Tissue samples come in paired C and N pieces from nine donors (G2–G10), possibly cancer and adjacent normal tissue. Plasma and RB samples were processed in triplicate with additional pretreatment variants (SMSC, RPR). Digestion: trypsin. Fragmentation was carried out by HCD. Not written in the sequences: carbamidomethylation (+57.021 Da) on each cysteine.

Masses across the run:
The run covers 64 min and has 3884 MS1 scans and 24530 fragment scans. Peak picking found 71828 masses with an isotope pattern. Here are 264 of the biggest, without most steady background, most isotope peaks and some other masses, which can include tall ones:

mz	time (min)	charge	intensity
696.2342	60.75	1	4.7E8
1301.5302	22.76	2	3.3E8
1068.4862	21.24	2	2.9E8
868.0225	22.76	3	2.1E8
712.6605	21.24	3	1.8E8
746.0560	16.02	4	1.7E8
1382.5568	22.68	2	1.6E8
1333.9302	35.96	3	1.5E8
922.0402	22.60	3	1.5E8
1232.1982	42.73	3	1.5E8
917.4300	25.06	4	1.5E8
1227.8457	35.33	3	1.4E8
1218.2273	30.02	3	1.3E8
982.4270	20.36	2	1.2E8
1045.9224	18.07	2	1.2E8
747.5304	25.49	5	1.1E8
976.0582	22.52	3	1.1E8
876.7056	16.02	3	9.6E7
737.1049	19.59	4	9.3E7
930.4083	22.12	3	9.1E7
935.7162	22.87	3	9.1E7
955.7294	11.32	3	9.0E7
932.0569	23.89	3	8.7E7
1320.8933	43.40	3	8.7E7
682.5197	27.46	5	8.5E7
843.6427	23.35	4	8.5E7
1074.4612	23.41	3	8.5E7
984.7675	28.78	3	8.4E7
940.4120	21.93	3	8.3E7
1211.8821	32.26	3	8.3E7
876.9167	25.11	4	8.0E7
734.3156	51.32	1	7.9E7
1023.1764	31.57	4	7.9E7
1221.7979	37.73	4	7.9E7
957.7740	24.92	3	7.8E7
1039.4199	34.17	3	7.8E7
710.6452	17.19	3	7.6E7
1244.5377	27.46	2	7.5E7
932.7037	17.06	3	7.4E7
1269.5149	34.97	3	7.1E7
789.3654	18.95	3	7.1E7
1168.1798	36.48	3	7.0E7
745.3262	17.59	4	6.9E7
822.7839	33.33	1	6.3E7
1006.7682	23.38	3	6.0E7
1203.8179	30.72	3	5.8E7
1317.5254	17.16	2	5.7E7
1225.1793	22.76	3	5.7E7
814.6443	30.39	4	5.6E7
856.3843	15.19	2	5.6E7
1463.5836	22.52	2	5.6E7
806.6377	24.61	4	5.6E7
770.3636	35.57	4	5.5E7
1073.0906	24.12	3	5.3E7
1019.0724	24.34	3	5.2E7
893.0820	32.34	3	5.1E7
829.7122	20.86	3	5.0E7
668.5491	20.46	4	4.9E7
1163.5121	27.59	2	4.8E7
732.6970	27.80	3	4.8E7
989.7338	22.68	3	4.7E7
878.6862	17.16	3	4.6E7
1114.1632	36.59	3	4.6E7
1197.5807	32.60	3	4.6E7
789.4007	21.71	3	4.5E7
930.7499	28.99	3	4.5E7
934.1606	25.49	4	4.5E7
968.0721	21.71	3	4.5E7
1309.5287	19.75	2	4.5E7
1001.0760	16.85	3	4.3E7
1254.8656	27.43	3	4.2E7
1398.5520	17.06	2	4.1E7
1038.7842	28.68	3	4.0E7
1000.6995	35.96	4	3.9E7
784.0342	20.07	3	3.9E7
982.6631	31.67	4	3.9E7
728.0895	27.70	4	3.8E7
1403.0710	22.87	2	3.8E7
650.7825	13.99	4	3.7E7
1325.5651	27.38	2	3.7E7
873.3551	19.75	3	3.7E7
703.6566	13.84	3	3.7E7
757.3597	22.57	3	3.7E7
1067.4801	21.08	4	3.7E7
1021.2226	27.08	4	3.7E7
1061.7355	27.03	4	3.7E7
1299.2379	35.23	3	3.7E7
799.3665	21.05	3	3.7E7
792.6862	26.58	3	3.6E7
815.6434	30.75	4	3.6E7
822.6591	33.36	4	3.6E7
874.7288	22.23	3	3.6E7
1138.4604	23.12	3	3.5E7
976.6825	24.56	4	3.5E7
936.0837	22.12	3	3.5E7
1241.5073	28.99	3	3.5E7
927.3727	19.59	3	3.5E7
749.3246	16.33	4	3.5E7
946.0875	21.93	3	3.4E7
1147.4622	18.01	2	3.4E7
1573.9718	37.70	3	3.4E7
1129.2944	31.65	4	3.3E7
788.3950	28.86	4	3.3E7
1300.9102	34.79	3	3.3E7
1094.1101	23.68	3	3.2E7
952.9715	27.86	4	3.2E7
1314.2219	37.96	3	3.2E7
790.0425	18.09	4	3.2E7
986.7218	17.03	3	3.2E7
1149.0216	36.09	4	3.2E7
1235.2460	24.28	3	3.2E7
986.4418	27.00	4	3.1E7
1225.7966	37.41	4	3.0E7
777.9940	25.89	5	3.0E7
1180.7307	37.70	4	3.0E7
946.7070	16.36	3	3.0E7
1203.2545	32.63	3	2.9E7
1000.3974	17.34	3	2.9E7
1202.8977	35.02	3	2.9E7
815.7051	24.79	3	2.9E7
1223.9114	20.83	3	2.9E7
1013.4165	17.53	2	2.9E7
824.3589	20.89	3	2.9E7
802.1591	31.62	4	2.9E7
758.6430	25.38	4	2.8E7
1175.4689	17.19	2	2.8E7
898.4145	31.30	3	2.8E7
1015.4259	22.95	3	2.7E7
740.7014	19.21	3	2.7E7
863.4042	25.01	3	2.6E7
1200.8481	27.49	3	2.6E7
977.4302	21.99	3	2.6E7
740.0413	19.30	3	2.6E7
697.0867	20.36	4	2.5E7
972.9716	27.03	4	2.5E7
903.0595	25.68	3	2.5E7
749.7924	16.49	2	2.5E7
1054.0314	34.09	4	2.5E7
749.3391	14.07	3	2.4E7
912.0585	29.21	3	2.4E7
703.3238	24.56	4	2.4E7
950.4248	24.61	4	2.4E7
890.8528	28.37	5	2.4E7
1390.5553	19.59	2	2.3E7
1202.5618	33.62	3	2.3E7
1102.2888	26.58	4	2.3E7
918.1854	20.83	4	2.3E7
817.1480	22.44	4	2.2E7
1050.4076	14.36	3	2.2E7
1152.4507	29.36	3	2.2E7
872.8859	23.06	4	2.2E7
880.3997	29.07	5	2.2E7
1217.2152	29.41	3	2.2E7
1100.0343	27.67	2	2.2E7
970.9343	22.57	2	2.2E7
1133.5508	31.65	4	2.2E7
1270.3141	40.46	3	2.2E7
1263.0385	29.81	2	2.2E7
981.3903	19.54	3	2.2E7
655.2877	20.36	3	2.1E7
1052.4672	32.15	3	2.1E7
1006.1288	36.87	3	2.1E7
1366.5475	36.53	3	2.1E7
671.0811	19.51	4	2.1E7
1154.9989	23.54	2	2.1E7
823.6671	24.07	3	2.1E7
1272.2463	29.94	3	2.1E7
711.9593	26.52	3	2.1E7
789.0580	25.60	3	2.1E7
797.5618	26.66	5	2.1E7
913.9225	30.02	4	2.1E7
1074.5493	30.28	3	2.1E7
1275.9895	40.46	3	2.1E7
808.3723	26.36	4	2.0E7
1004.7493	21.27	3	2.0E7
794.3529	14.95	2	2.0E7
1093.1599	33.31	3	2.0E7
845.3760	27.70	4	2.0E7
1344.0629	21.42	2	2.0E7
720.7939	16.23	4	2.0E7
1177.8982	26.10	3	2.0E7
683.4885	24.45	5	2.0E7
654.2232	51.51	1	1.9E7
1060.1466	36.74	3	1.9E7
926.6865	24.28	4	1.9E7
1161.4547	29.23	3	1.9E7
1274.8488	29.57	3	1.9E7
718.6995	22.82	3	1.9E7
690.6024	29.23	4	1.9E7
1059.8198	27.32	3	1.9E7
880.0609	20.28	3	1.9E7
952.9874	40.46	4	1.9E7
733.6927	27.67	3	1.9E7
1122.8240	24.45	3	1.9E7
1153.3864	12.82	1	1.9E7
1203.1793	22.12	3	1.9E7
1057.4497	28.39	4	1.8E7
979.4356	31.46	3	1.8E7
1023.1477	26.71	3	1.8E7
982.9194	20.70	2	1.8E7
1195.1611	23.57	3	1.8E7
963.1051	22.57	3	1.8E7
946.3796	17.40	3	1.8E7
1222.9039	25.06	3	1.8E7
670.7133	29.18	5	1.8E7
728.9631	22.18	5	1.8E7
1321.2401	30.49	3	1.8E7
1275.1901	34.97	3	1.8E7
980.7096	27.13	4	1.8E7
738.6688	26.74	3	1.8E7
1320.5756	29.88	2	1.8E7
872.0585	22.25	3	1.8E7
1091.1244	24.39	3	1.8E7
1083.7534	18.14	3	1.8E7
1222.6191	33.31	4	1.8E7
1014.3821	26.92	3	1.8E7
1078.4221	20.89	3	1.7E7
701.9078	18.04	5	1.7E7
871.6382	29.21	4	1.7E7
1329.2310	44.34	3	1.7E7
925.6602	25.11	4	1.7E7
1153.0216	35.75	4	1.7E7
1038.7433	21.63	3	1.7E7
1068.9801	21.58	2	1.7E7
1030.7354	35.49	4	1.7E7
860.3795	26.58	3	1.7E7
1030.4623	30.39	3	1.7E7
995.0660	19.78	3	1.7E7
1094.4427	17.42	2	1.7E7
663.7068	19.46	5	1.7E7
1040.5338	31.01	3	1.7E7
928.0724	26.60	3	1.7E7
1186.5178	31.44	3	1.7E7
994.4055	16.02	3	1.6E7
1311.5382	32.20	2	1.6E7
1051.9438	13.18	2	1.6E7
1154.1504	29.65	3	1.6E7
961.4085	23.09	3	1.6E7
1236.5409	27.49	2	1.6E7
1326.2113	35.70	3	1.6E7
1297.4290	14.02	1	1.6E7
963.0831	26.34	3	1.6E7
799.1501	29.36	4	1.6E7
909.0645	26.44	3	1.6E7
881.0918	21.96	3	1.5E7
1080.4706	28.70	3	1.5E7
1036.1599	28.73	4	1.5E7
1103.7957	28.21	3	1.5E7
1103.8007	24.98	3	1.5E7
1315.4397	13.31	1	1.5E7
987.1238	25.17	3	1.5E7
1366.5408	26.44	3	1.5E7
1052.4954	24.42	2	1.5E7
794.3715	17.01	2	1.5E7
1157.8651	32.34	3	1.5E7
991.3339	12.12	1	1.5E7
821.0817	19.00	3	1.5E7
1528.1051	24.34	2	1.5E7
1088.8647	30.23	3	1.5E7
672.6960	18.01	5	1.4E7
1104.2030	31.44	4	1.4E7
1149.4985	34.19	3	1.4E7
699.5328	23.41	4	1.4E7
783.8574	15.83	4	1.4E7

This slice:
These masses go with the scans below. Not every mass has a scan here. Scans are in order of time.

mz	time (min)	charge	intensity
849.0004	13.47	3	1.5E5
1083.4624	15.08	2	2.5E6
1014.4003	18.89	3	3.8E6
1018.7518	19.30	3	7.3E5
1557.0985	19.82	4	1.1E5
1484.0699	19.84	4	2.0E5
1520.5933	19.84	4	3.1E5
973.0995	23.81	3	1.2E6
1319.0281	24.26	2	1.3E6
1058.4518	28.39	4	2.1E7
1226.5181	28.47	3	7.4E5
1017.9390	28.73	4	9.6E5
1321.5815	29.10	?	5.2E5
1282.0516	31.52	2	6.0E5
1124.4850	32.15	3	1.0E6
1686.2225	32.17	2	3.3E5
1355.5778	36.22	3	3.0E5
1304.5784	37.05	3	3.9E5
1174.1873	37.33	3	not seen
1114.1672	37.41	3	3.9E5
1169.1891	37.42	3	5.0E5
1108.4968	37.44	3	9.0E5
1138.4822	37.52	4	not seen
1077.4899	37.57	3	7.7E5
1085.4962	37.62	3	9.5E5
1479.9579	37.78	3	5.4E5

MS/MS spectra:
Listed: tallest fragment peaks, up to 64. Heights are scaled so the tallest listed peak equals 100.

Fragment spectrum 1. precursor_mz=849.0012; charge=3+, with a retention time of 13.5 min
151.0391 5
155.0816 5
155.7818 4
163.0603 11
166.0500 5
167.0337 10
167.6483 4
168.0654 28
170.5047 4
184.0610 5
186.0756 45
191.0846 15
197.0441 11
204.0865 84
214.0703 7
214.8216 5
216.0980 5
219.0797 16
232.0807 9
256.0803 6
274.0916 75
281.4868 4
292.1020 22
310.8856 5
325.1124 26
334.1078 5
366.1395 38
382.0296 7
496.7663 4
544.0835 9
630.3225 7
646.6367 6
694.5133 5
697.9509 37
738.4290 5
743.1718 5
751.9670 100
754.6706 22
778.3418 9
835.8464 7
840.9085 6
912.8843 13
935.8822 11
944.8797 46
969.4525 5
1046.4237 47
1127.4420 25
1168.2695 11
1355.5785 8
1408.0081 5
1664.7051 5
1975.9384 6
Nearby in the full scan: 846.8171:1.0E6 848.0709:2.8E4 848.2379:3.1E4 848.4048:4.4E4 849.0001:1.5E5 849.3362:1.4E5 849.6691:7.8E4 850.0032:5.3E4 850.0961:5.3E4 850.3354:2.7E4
Assignments: nothing assigned
Plausible peptides: not identified

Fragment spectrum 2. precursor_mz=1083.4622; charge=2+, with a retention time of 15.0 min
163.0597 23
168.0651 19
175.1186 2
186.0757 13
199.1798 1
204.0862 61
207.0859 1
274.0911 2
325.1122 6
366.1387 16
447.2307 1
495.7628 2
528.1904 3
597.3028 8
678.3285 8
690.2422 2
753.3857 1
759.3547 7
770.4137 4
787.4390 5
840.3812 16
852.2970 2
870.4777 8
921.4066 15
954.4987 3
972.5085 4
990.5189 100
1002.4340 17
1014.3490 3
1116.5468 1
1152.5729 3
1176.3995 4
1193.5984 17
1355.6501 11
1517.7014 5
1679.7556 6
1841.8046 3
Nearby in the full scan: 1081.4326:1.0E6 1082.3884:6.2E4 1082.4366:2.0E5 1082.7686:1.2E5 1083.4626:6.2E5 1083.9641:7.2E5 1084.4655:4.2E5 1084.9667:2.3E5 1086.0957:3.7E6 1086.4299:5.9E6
Assignments:
168.0651  HexNAc-2H2O
175.1186  y1
186.0757  HexNAc-H2O
199.1798  a2
204.0862  HexNAc
366.1387  HexHexNAc
447.2307  y4
495.7628  Y1 2+
528.1904  Hex2HexNAc
597.3028  Y2 2+
678.3285  Y3 2+
759.3547  Y4 2+
787.4390  Y0
840.3812  Y5 2+
990.5189  Y1
1193.5984  Y2
1355.6501  Y3
1517.7014  Y4
1679.7556  Y5
Plausible peptides:
1. LLN[+1378.4757]GSQR (90%)

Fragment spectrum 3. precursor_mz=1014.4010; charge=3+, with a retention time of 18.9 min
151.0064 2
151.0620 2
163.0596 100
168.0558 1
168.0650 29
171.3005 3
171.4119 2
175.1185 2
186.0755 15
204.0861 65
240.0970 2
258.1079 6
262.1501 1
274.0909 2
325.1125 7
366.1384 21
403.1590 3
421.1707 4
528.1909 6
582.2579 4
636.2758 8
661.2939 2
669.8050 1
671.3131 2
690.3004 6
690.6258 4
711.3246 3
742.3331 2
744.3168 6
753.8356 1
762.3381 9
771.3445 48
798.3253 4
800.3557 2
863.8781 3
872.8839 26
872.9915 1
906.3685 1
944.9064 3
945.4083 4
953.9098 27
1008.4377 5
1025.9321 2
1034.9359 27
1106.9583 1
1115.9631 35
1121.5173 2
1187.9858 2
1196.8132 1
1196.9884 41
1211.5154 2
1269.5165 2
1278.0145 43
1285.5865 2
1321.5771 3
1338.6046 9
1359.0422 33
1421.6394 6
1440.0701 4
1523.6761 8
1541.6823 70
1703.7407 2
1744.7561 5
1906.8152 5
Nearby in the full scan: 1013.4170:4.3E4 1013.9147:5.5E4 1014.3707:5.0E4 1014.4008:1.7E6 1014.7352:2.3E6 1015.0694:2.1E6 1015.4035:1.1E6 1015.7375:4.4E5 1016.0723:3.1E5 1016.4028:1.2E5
Assignments:
168.0650  HexNAc-2H2O
175.1185  y1
186.0755  HexNAc-H2O
204.0861  HexNAc
240.0970  b2-H2O
258.1079  b2
262.1501  y2
366.1384  HexHexNAc
403.1590  b3-H2O
421.1707  b3
528.1909  Hex2HexNAc
582.2579  Y2 3+
636.2758  Y3 3+
669.8050  Y0 2+
671.3131  b5
690.3004  Y4 3+
744.3168  Y5 3+
771.3445  Y1 2+
800.3557  b6
872.8839  Y2 2+
953.9098  Y3 2+
1034.9359  Y4 2+
1115.9631  Y5 2+
1338.6046  Y0
1541.6823  Y1
1744.7561  Y2
1906.8152  Y3
Plausible peptides:
1. EQYIHEN[+1702.5813]YSR (90%)

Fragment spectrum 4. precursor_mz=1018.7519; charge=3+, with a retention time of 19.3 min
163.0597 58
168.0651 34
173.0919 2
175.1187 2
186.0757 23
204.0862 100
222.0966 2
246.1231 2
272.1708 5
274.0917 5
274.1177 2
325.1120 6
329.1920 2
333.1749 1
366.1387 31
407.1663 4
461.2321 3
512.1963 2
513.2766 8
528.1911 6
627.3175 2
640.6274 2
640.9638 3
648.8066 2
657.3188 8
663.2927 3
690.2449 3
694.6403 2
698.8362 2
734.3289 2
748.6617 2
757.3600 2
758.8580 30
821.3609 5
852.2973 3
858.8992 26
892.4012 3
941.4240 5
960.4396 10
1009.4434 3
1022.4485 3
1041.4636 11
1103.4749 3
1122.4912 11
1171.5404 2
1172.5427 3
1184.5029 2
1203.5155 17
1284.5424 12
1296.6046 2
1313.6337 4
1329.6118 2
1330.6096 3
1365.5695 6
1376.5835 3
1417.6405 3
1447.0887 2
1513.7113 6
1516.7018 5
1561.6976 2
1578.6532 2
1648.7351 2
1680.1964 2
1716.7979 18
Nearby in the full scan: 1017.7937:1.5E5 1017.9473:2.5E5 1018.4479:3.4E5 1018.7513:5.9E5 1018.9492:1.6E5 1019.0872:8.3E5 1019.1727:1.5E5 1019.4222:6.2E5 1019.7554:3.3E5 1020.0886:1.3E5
Assignments:
168.0651  HexNAc-2H2O
173.0919  a2
186.0757  HexNAc-H2O
204.0862  HexNAc
333.1749  y3
366.1387  HexHexNAc
461.2321  y4
528.1911  Hex2HexNAc
640.6274  Y2 3+
640.9638  Y2 3+ isotope
648.8066  y13-NH3 2+
657.3188  y13 2+
663.2927  y6
694.6403  Y3 3+
734.3289  y7
748.6617  Y4 3+
757.3600  Y0 2+
821.3609  y8
858.8992  Y1 2+
892.4012  y9
960.4396  Y2 2+
1041.4636  Y3 2+
1122.4912  Y4 2+
1203.5155  Y5 2+
1296.6046  y13-NH3
1313.6337  y13
1513.7113  Y0
1716.7979  Y1
Plausible peptides:
1. AEPPLNASASDQGEK carrying about 1541 Da of N-glycan of unsettled composition (90%)

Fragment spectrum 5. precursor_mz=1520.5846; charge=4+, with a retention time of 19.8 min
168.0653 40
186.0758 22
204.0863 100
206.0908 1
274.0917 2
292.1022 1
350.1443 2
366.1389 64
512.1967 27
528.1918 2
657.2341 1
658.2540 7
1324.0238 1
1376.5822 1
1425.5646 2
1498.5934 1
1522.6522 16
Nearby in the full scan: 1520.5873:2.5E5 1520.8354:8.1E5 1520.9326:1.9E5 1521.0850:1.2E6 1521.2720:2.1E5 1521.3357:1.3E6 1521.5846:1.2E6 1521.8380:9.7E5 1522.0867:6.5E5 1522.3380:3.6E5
Assignments: nothing assigned
Plausible peptides: no confident match

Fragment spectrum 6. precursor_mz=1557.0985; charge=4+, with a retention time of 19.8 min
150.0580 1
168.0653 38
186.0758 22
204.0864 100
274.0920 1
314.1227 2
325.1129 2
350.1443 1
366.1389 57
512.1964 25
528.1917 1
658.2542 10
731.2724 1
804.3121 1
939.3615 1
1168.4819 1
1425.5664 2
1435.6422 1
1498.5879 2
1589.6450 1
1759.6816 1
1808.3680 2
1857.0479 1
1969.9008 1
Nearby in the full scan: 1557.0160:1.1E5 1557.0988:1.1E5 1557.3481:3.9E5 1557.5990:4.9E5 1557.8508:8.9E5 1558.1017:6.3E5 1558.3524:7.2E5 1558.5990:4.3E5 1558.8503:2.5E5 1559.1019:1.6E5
Assignments: nothing assigned
Plausible peptides: no confident match

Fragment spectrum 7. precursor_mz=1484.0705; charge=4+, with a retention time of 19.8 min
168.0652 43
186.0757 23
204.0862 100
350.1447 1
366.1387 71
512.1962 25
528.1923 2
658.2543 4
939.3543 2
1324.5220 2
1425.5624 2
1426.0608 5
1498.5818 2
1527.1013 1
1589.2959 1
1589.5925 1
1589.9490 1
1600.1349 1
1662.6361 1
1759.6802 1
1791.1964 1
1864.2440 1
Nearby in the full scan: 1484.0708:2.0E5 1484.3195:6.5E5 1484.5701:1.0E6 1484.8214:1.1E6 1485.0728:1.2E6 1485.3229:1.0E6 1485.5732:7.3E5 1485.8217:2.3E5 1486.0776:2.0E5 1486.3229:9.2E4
Assignments: nothing assigned
Plausible peptides: none found

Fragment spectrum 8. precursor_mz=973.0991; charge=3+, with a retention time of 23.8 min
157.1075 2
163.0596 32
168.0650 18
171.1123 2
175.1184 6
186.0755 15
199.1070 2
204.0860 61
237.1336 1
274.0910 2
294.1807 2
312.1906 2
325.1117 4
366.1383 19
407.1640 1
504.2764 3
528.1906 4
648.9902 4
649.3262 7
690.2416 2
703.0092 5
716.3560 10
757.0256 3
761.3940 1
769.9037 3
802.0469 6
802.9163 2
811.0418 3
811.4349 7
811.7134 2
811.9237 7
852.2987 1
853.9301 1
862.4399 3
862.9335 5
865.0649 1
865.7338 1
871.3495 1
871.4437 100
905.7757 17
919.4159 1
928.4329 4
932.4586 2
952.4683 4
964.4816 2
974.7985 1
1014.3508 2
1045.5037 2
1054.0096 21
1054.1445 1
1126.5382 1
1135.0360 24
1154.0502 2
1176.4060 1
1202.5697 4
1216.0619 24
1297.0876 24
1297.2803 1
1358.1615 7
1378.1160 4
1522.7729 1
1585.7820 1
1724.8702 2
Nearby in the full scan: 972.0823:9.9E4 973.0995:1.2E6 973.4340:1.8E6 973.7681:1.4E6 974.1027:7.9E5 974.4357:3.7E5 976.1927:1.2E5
Assignments: nothing assigned
Plausible peptides: unidentified

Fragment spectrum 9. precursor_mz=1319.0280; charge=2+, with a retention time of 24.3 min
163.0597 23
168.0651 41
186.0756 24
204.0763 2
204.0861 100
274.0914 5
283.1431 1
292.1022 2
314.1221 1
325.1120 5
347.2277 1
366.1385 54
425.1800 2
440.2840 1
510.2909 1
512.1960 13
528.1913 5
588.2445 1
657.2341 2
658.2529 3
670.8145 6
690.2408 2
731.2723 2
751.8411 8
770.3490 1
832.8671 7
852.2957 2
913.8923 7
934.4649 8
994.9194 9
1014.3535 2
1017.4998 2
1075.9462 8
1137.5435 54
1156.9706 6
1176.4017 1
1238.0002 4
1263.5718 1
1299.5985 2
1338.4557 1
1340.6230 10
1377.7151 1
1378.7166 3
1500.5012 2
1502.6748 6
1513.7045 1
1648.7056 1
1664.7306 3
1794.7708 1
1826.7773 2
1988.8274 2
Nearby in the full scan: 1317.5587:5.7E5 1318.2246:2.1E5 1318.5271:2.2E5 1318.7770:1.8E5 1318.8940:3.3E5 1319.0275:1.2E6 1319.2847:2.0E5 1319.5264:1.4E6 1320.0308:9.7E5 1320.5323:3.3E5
Assignments:
168.0651  HexNAc-2H2O
186.0756  HexNAc-H2O
204.0861  HexNAc
283.1431  a2
347.2277  y3
366.1385  HexHexNAc
425.1800  b3
510.2909  y4
528.1913  Hex2HexNAc
588.2445  b4
670.8145  Y2 2+
751.8411  Y3 2+
770.3490  b6-H2O
832.8671  Y4 2+
913.8923  Y5 2+
934.4649  Y0
1137.5435  Y1
1340.6230  Y2
1502.6748  Y3
1664.7306  Y4
1826.7773  Y5
Plausible peptides:
1. YFNYTVK with an N-glycan of about 1703 Da, composition not settled (90%)

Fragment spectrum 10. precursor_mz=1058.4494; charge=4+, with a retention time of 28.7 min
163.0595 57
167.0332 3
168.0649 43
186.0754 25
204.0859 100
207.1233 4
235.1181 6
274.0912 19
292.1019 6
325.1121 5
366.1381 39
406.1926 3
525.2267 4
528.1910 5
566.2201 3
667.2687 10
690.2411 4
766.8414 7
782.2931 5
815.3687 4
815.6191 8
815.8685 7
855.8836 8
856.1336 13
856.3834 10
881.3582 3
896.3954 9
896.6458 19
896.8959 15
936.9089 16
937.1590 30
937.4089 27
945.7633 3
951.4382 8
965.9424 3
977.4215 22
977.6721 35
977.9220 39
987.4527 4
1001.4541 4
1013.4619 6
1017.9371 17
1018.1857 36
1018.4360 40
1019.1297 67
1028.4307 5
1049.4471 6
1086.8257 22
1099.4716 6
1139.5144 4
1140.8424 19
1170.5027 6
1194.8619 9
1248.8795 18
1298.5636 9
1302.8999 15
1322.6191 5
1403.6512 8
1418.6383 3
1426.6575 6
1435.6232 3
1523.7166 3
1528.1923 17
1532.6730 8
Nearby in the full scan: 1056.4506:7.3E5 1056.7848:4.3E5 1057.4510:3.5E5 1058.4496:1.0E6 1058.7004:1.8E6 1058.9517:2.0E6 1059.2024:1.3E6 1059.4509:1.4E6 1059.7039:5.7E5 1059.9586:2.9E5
Assignments:
168.0649  HexNAc-2H2O
186.0754  HexNAc-H2O
204.0859  HexNAc
207.1233  int PH-CO
235.1181  int PH
366.1381  HexHexNAc
406.1926  y4
528.1910  Hex2HexNAc
566.2201  y5
667.2687  y6
766.8414  y15 2+
782.2931  y7
815.3687  Y2 4+
815.6191  Y2 4+ isotope
815.8685  Y2 4+ 2nd isotope
855.8836  Y3 4+
856.1336  Y3 4+ isotope
856.3834  Y3 4+ 2nd isotope
881.3582  y8
896.3954  Y4 4+
896.6458  Y4 4+ isotope
896.8959  Y4 4+ 2nd isotope
936.9089  Y5 4+
937.1590  Y5 4+ isotope
937.4089  Y5 4+ 2nd isotope
951.4382  Y0 3+
965.9424  y19 2+
1019.1297  Y1 3+
1028.4307  y9
1086.8257  Y2 3+
1099.4716  y10
1140.8424  Y3 3+
1170.5027  y11
1194.8619  Y4 3+
1248.8795  Y5 3+
1298.5636  y13
1426.6575  Y0 2+
1435.6232  y14
1528.1923  Y1 2+
1532.6730  y15
Plausible peptides:
1. LPNNHSTASPLGMPHGAAAFVDTCSGDK carrying about 1378 Da of N-glycan of unsettled composition (90%)

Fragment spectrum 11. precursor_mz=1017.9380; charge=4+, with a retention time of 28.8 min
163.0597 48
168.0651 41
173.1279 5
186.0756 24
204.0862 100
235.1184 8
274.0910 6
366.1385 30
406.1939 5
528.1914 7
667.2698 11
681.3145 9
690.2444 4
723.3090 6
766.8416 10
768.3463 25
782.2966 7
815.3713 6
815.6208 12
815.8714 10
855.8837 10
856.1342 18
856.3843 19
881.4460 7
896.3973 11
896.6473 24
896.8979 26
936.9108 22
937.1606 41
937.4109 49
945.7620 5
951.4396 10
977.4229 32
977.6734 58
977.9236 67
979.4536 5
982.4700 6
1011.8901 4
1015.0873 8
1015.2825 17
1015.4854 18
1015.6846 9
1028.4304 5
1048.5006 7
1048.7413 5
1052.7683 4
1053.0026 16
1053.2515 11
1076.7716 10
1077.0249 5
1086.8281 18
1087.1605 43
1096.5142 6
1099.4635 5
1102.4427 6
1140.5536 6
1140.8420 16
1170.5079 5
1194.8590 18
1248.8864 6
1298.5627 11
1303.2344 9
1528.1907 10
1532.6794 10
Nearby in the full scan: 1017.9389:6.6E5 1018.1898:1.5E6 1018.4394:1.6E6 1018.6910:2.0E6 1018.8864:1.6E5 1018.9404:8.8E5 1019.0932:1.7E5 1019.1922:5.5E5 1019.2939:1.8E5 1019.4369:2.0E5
Assignments:
168.0651  HexNAc-2H2O
186.0756  HexNAc-H2O
204.0862  HexNAc
366.1385  HexHexNAc
406.1939  y4
528.1914  Hex2HexNAc
667.2698  y6
766.8416  y15 2+
782.2966  y7
815.3713  Y2 4+
815.6208  Y2 4+ isotope
815.8714  Y2 4+ 2nd isotope
855.8837  Y3 4+
856.1342  Y3 4+ isotope
856.3843  Y3 4+ 2nd isotope
896.3973  Y4 4+
896.6473  Y4 4+ isotope
896.8979  Y4 4+ 2nd isotope
936.9108  Y5 4+
937.1606  Y5 4+ isotope
937.4109  Y5 4+ 2nd isotope
951.4396  Y0 3+
1028.4304  y9
1086.8281  Y2 3+
1087.1605  Y2 3+ isotope
1099.4635  y10
1140.8420  Y3 3+
1170.5079  y11
1194.8590  Y4 3+
1248.8864  Y5 3+
1298.5627  y13
1528.1907  Y1 2+
1532.6794  y15
Plausible peptides:
1. LPNN[+1216.4229]HSTASPLGMPHGAAAFVDTCSGDK (90%)

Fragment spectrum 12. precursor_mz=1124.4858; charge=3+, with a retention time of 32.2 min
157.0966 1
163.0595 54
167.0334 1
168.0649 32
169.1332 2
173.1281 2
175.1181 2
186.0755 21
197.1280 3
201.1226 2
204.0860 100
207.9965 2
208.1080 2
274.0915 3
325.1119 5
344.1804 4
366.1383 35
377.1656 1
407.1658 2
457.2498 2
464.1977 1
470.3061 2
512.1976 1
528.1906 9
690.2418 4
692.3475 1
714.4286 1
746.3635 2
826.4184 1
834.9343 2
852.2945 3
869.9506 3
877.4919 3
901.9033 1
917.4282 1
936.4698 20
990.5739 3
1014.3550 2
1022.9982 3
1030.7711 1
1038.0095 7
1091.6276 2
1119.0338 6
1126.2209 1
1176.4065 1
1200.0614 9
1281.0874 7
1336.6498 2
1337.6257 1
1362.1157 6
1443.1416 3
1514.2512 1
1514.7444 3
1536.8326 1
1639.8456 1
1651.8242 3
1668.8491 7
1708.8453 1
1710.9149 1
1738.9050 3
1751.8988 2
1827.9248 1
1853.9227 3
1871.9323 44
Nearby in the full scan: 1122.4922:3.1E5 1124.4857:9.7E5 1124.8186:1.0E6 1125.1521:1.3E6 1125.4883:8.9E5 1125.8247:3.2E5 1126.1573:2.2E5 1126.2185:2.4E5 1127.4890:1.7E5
Assignments:
157.0966  int GV
168.0649  HexNAc-2H2O
173.1281  a2
186.0755  HexNAc-H2O
201.1226  b2
204.0860  HexNAc
366.1383  HexHexNAc
377.1656  y4
464.1977  y5
470.3061  b4
528.1906  Hex2HexNAc
692.3475  Y2 3+
714.4286  b6
746.3635  Y3 3+
834.9343  Y0 2+
877.4919  b7
936.4698  Y1 2+
990.5739  b8
1038.0095  Y2 2+
1091.6276  b9
1119.0338  Y3 2+
1200.0614  Y4 2+
1281.0874  Y5 2+
1668.8491  Y0
1871.9323  Y1
Plausible peptides:
1. TVIRPFYLTNSSGVD carrying about 1703 Da of N-glycan of unsettled composition (90%)

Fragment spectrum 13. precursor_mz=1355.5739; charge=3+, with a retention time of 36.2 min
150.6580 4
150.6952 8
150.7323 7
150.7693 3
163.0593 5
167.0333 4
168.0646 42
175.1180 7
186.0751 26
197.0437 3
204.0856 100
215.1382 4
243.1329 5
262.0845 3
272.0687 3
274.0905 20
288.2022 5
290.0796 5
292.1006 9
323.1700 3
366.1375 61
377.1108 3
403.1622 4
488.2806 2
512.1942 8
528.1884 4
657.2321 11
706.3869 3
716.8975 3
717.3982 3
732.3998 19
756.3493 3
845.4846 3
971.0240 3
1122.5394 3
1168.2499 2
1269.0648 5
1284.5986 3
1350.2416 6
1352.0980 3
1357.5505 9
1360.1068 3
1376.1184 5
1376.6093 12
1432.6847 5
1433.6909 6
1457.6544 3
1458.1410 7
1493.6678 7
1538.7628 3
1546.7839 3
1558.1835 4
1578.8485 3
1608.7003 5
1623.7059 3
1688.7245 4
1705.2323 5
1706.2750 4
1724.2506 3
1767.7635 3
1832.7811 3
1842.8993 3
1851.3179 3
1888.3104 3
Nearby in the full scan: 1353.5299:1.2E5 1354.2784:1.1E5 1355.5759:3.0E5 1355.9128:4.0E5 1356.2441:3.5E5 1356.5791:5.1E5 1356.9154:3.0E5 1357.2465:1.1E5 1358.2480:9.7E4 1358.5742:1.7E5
Assignments:
175.1180  y1
215.1382  a2
243.1329  b2
288.2022  y2
403.1622  b3
488.2806  y4
732.3998  y6
845.4846  y7
1376.1184  y23 2+
1376.6093  y23 2+ isotope
1432.6847  y12
1433.6909  y12 isotope
1457.6544  y24 2+
Plausible peptides:
1. LECESACTEAYSQSDEQYACHLGCQNQLPFAELR (90%)

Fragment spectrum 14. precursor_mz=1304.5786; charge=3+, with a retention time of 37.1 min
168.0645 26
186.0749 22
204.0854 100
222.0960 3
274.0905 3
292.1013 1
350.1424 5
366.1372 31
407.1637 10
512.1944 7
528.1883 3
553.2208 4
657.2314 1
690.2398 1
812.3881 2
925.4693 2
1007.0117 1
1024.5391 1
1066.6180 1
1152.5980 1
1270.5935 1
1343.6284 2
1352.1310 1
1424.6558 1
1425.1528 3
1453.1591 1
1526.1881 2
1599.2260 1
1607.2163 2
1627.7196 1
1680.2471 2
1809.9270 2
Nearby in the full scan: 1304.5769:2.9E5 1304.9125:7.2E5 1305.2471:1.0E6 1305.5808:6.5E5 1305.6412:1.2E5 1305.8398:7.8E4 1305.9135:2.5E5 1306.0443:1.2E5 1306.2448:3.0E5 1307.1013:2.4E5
Assignments:
168.0645  HexNAc-2H2O
186.0749  HexNAc-H2O
204.0854  HexNAc
274.0905  NeuAc-H2O
292.1013  NeuAc
366.1372  HexHexNAc
512.1944  HexHexNAcFuc
528.1883  Hex2HexNAc
657.2314  HexHexNAcNeuAc
812.3881  y6
925.4693  y7
1007.0117  Y1 2+
1024.5391  y8
1152.5980  y9
1270.5935  Y4 2+
1809.9270  Y0
Plausible peptides:
1. LN[+2100.7615]DTTLQVLNTWYTK selected as M+1 (90%)

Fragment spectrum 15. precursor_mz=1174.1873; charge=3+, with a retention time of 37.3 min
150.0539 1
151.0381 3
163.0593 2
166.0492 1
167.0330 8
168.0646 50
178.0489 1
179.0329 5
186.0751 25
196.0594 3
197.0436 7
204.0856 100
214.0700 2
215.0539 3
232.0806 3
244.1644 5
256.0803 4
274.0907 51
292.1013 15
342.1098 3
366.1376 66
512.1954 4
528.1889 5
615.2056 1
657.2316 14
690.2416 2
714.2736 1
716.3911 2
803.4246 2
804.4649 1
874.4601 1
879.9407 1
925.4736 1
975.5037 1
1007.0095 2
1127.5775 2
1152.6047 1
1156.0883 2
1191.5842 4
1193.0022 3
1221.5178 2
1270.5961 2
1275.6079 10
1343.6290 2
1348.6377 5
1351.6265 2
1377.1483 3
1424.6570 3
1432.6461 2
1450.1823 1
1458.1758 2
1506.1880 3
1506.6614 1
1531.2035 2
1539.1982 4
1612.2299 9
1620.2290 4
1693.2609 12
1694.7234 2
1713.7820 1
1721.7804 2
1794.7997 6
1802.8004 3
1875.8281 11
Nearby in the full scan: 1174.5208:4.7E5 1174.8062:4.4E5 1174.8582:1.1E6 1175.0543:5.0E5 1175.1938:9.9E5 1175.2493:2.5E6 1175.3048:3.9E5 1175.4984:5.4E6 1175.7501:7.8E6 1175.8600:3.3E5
Assignments: nothing assigned
Plausible peptides: no peptide assigned

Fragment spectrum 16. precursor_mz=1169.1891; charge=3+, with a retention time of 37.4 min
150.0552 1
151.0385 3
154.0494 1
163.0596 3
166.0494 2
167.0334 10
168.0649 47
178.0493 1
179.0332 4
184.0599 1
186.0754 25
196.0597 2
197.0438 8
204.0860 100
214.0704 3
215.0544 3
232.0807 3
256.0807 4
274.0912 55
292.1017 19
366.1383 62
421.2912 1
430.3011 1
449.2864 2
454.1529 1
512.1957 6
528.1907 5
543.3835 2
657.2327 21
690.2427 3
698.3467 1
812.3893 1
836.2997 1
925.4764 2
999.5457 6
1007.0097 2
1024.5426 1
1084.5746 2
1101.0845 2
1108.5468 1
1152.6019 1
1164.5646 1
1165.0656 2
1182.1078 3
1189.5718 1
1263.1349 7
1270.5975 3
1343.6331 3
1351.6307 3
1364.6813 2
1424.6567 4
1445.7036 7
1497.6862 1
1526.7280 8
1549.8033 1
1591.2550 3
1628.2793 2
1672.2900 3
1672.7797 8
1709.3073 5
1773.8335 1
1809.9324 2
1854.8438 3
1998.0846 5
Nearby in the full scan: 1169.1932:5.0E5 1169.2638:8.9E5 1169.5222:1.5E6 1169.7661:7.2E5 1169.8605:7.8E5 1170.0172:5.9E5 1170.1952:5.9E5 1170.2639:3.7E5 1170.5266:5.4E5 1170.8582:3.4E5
Assignments:
168.0649  HexNAc-2H2O
186.0754  HexNAc-H2O
204.0860  HexNAc
274.0912  NeuAc-H2O
292.1017  NeuAc
366.1383  HexHexNAc
512.1957  HexHexNAcFuc
528.1907  Hex2HexNAc
657.2327  HexHexNAcNeuAc
698.3467  y5
812.3893  y6
925.4764  y7
1007.0097  Y1 2+
1024.5426  y8
1108.5468  Y2 2+
1152.6019  y9
1189.5718  Y3 2+
1270.5975  Y4 2+
1351.6307  Y5 2+
1809.9324  Y0
Plausible peptides:
1. LN[+1694.6027]DTTLQVLNTWYTK selected as M+1 (90%)

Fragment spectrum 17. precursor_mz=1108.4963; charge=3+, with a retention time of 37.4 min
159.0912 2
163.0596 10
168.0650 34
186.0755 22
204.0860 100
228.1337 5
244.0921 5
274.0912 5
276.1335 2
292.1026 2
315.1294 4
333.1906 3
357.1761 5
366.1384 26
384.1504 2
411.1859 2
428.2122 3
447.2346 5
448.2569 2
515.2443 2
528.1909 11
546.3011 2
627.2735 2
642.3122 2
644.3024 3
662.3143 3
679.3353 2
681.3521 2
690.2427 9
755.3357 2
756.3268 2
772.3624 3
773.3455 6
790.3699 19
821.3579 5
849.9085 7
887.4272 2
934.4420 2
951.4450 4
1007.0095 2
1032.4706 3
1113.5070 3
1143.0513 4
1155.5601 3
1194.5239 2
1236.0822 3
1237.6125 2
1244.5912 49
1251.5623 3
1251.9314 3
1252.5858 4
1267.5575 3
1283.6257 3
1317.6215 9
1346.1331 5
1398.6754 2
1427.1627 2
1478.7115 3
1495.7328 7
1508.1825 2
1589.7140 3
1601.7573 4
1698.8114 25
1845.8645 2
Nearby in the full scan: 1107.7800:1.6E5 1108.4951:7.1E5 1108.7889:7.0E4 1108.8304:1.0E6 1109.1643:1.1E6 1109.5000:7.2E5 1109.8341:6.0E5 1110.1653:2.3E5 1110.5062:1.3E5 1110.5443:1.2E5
Assignments:
159.0912  immonium W
168.0650  HexNAc-2H2O
186.0755  HexNAc-H2O
204.0860  HexNAc
228.1337  b2
244.0921  int NE
276.1335  int FQ
315.1294  int NEA
333.1906  y2
357.1761  b3
366.1384  HexHexNAc
411.1859  y6 2+
428.2122  b4
447.2346  y3
448.2569  int PPPGV
515.2443  b5
528.1909  Hex2HexNAc
546.3011  y4
642.3122  y11-H2O 2+
644.3024  b6-H2O
662.3143  b6
772.3624  b7-H2O
773.3455  b7-NH3
790.3699  b7
821.3579  y6
887.4272  b8
934.4420  y7
1143.0513  Y0 2+
1237.6125  b12
1244.5912  Y1 2+
1283.6257  y11-H2O
1317.6215  Y1+Fuc 2+
1346.1331  Y2 2+
1398.6754  y12
1427.1627  Y3 2+
1478.7115  y13-NH3
1495.7328  y13
1508.1825  Y4 2+
Plausible peptides:
1. LNEASFQPPPGVNICDVNWK with an N-glycan of about 1038 Da, composition not settled (90%)

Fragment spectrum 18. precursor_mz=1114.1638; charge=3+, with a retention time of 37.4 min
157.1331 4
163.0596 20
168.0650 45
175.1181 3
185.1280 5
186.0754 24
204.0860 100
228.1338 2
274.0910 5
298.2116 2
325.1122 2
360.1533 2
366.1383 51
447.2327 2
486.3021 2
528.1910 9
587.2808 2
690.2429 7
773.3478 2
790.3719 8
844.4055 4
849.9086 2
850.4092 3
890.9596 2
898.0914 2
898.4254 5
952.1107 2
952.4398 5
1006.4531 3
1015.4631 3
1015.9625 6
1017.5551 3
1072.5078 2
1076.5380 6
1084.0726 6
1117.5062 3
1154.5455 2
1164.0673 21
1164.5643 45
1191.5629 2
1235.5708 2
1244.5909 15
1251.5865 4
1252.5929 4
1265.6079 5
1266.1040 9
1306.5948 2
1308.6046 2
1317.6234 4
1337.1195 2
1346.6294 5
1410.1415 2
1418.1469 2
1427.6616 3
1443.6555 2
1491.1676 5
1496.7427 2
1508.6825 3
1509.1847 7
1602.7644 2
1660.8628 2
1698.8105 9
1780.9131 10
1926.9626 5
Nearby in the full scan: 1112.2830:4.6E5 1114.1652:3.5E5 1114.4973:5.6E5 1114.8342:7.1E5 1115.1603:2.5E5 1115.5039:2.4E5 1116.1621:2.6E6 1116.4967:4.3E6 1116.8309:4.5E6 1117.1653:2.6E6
Assignments: nothing assigned
Plausible peptides: not identified

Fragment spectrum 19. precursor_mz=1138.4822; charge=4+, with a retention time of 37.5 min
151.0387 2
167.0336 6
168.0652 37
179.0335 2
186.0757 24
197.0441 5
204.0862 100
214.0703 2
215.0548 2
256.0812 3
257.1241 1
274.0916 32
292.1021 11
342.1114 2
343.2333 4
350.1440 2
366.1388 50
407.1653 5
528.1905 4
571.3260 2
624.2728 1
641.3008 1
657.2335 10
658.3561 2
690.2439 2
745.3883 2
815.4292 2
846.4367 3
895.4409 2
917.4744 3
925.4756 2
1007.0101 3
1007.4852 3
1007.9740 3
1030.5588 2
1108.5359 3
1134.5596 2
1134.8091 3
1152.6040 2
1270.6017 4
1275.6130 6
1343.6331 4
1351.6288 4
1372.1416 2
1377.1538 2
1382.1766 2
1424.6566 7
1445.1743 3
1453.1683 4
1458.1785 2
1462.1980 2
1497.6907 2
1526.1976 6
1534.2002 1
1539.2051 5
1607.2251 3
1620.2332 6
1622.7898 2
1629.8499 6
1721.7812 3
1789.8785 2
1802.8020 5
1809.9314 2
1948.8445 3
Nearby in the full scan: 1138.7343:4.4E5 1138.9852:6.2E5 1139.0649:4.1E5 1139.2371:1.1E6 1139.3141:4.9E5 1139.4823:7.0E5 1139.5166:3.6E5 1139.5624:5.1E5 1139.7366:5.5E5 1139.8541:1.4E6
Assignments: nothing assigned
Plausible peptides: not identified

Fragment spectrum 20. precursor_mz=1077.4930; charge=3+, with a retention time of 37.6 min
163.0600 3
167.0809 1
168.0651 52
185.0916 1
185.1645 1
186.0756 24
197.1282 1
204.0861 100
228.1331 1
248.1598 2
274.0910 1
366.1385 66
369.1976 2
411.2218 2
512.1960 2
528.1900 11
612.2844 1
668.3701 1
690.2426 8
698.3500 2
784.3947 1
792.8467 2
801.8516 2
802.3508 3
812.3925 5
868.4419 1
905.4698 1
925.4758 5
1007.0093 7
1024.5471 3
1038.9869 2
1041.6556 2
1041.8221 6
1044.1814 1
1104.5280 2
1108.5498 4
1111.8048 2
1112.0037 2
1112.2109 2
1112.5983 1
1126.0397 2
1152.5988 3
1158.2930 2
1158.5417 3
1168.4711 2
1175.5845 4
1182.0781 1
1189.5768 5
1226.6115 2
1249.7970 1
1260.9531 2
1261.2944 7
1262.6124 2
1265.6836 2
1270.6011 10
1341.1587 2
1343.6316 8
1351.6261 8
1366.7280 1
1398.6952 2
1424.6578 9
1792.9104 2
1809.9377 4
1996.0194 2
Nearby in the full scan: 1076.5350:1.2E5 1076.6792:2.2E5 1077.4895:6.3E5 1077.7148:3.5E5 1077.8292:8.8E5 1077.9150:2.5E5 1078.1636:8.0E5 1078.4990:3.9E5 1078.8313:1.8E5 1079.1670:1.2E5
Assignments:
168.0651  HexNAc-2H2O
186.0756  HexNAc-H2O
204.0861  HexNAc
228.1331  b2
248.1598  y2
366.1385  HexHexNAc
411.2218  y3
528.1900  Hex2HexNAc
698.3500  y5
812.3925  y6
868.4419  b8-NH3
905.4698  Y0 2+
925.4758  y7
1007.0093  Y1 2+
1024.5471  y8
1108.5498  Y2 2+
1112.5983  b10
1152.5988  y9
1189.5768  Y3 2+
1265.6836  y10
1270.6011  Y4 2+
1351.6261  Y5 2+
1366.7280  y11
1809.9377  Y0
Plausible peptides:
1. LNDTTLQVLNTWYTK carrying about 1420 Da of N-glycan of unsettled composition, taking the precursor as the M+1 isotope peak (90%)

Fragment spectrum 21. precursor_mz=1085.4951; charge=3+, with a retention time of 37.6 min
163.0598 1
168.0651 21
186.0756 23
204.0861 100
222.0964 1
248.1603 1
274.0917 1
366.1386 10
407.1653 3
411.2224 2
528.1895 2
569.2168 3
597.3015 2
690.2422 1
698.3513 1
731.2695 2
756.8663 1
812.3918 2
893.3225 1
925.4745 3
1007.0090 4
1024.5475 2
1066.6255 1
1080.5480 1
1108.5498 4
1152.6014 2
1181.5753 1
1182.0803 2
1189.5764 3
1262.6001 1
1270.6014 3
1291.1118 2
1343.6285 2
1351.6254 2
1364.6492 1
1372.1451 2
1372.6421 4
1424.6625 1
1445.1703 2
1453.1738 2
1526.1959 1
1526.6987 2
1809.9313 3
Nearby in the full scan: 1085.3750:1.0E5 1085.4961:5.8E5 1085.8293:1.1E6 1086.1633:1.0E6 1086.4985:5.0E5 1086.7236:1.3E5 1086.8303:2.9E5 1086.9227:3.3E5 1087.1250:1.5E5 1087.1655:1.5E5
Assignments:
168.0651  HexNAc-2H2O
186.0756  HexNAc-H2O
204.0861  HexNAc
248.1603  y2
366.1386  HexHexNAc
411.2224  y3
528.1895  Hex2HexNAc
597.3015  y4
698.3513  y5
812.3918  y6
925.4745  y7
1007.0090  Y1 2+
1024.5475  y8
1108.5498  Y2 2+
1152.6014  y9
1181.5753  Y2+Fuc 2+
1182.0803  Y2+Fuc 2+ isotope
1189.5764  Y3 2+
1270.6014  Y4 2+
1351.6254  Y5 2+
1809.9313  Y0
Plausible peptides:
1. LNDTTLQVLNTWYTK, glycosylated (about 1445 Da of glycan, composition uncertain) (90%)

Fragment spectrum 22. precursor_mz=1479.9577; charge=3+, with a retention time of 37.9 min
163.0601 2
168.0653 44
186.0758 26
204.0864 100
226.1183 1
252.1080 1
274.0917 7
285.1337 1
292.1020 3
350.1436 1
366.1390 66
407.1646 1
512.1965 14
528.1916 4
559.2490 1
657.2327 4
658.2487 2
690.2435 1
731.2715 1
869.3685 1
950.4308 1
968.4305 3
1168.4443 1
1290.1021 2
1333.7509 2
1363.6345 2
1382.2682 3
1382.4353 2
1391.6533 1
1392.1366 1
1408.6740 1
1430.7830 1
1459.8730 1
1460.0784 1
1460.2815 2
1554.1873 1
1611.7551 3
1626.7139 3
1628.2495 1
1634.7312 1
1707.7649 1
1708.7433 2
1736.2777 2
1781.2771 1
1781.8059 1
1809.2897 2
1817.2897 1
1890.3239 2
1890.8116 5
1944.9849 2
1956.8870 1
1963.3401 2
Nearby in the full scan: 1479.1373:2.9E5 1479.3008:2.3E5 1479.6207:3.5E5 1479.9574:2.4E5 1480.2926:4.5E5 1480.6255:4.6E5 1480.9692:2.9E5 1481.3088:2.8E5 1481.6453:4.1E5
Assignments: nothing assigned
Plausible peptides: no confident match

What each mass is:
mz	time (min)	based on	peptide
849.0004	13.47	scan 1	not assigned
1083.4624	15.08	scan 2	LLN[+1378.4757]GSQR
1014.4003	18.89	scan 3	EQYIHEN[+1702.5813]YSR
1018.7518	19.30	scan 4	AEPPLNASASDQGEK carrying about 1541 Da of N-glycan of unsettled composition
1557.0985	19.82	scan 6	not assigned
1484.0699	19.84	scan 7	not assigned
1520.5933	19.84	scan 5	not assigned
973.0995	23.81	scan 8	not assigned
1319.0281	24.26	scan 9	YFNYTVK with an N-glycan of about 1703 Da, composition not settled
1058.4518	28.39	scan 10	LPNNHSTASPLGMPHGAAAFVDTCSGDK carrying about 1378 Da of N-glycan of unsettled composition
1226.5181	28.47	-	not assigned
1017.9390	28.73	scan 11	LPNN[+1216.4229]HSTASPLGMPHGAAAFVDTCSGDK
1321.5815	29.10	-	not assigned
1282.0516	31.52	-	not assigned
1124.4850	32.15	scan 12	TVIRPFYLTNSSGVD plus an N-glycan near 1703 Da; its composition is open
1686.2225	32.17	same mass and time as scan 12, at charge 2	TVIRPFYLTNSSGVD carrying about 1703 Da of N-glycan of unsettled composition
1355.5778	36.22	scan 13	LECESACTEAYSQSDEQYACHLGCQNQLPFAELR
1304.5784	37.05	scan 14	LN[+2100.7615]DTTLQVLNTWYTK selected as M+1
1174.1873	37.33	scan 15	not assigned
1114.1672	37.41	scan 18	not assigned
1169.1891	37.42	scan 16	LN[+1694.6027]DTTLQVLNTWYTK selected as M+1
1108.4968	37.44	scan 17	LNEASFQPPPGVNICDVNWK plus an N-glycan near 1038 Da; its composition is open
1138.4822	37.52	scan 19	not assigned
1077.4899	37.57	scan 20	LNDTTLQVLNTWYTK plus an N-glycan near 1420 Da; its composition is open, taking the precursor as the M+1 isotope peak
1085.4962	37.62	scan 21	LNDTTLQVLNTWYTK, glycosylated (about 1445 Da of glycan, composition uncertain)
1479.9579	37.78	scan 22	not assigned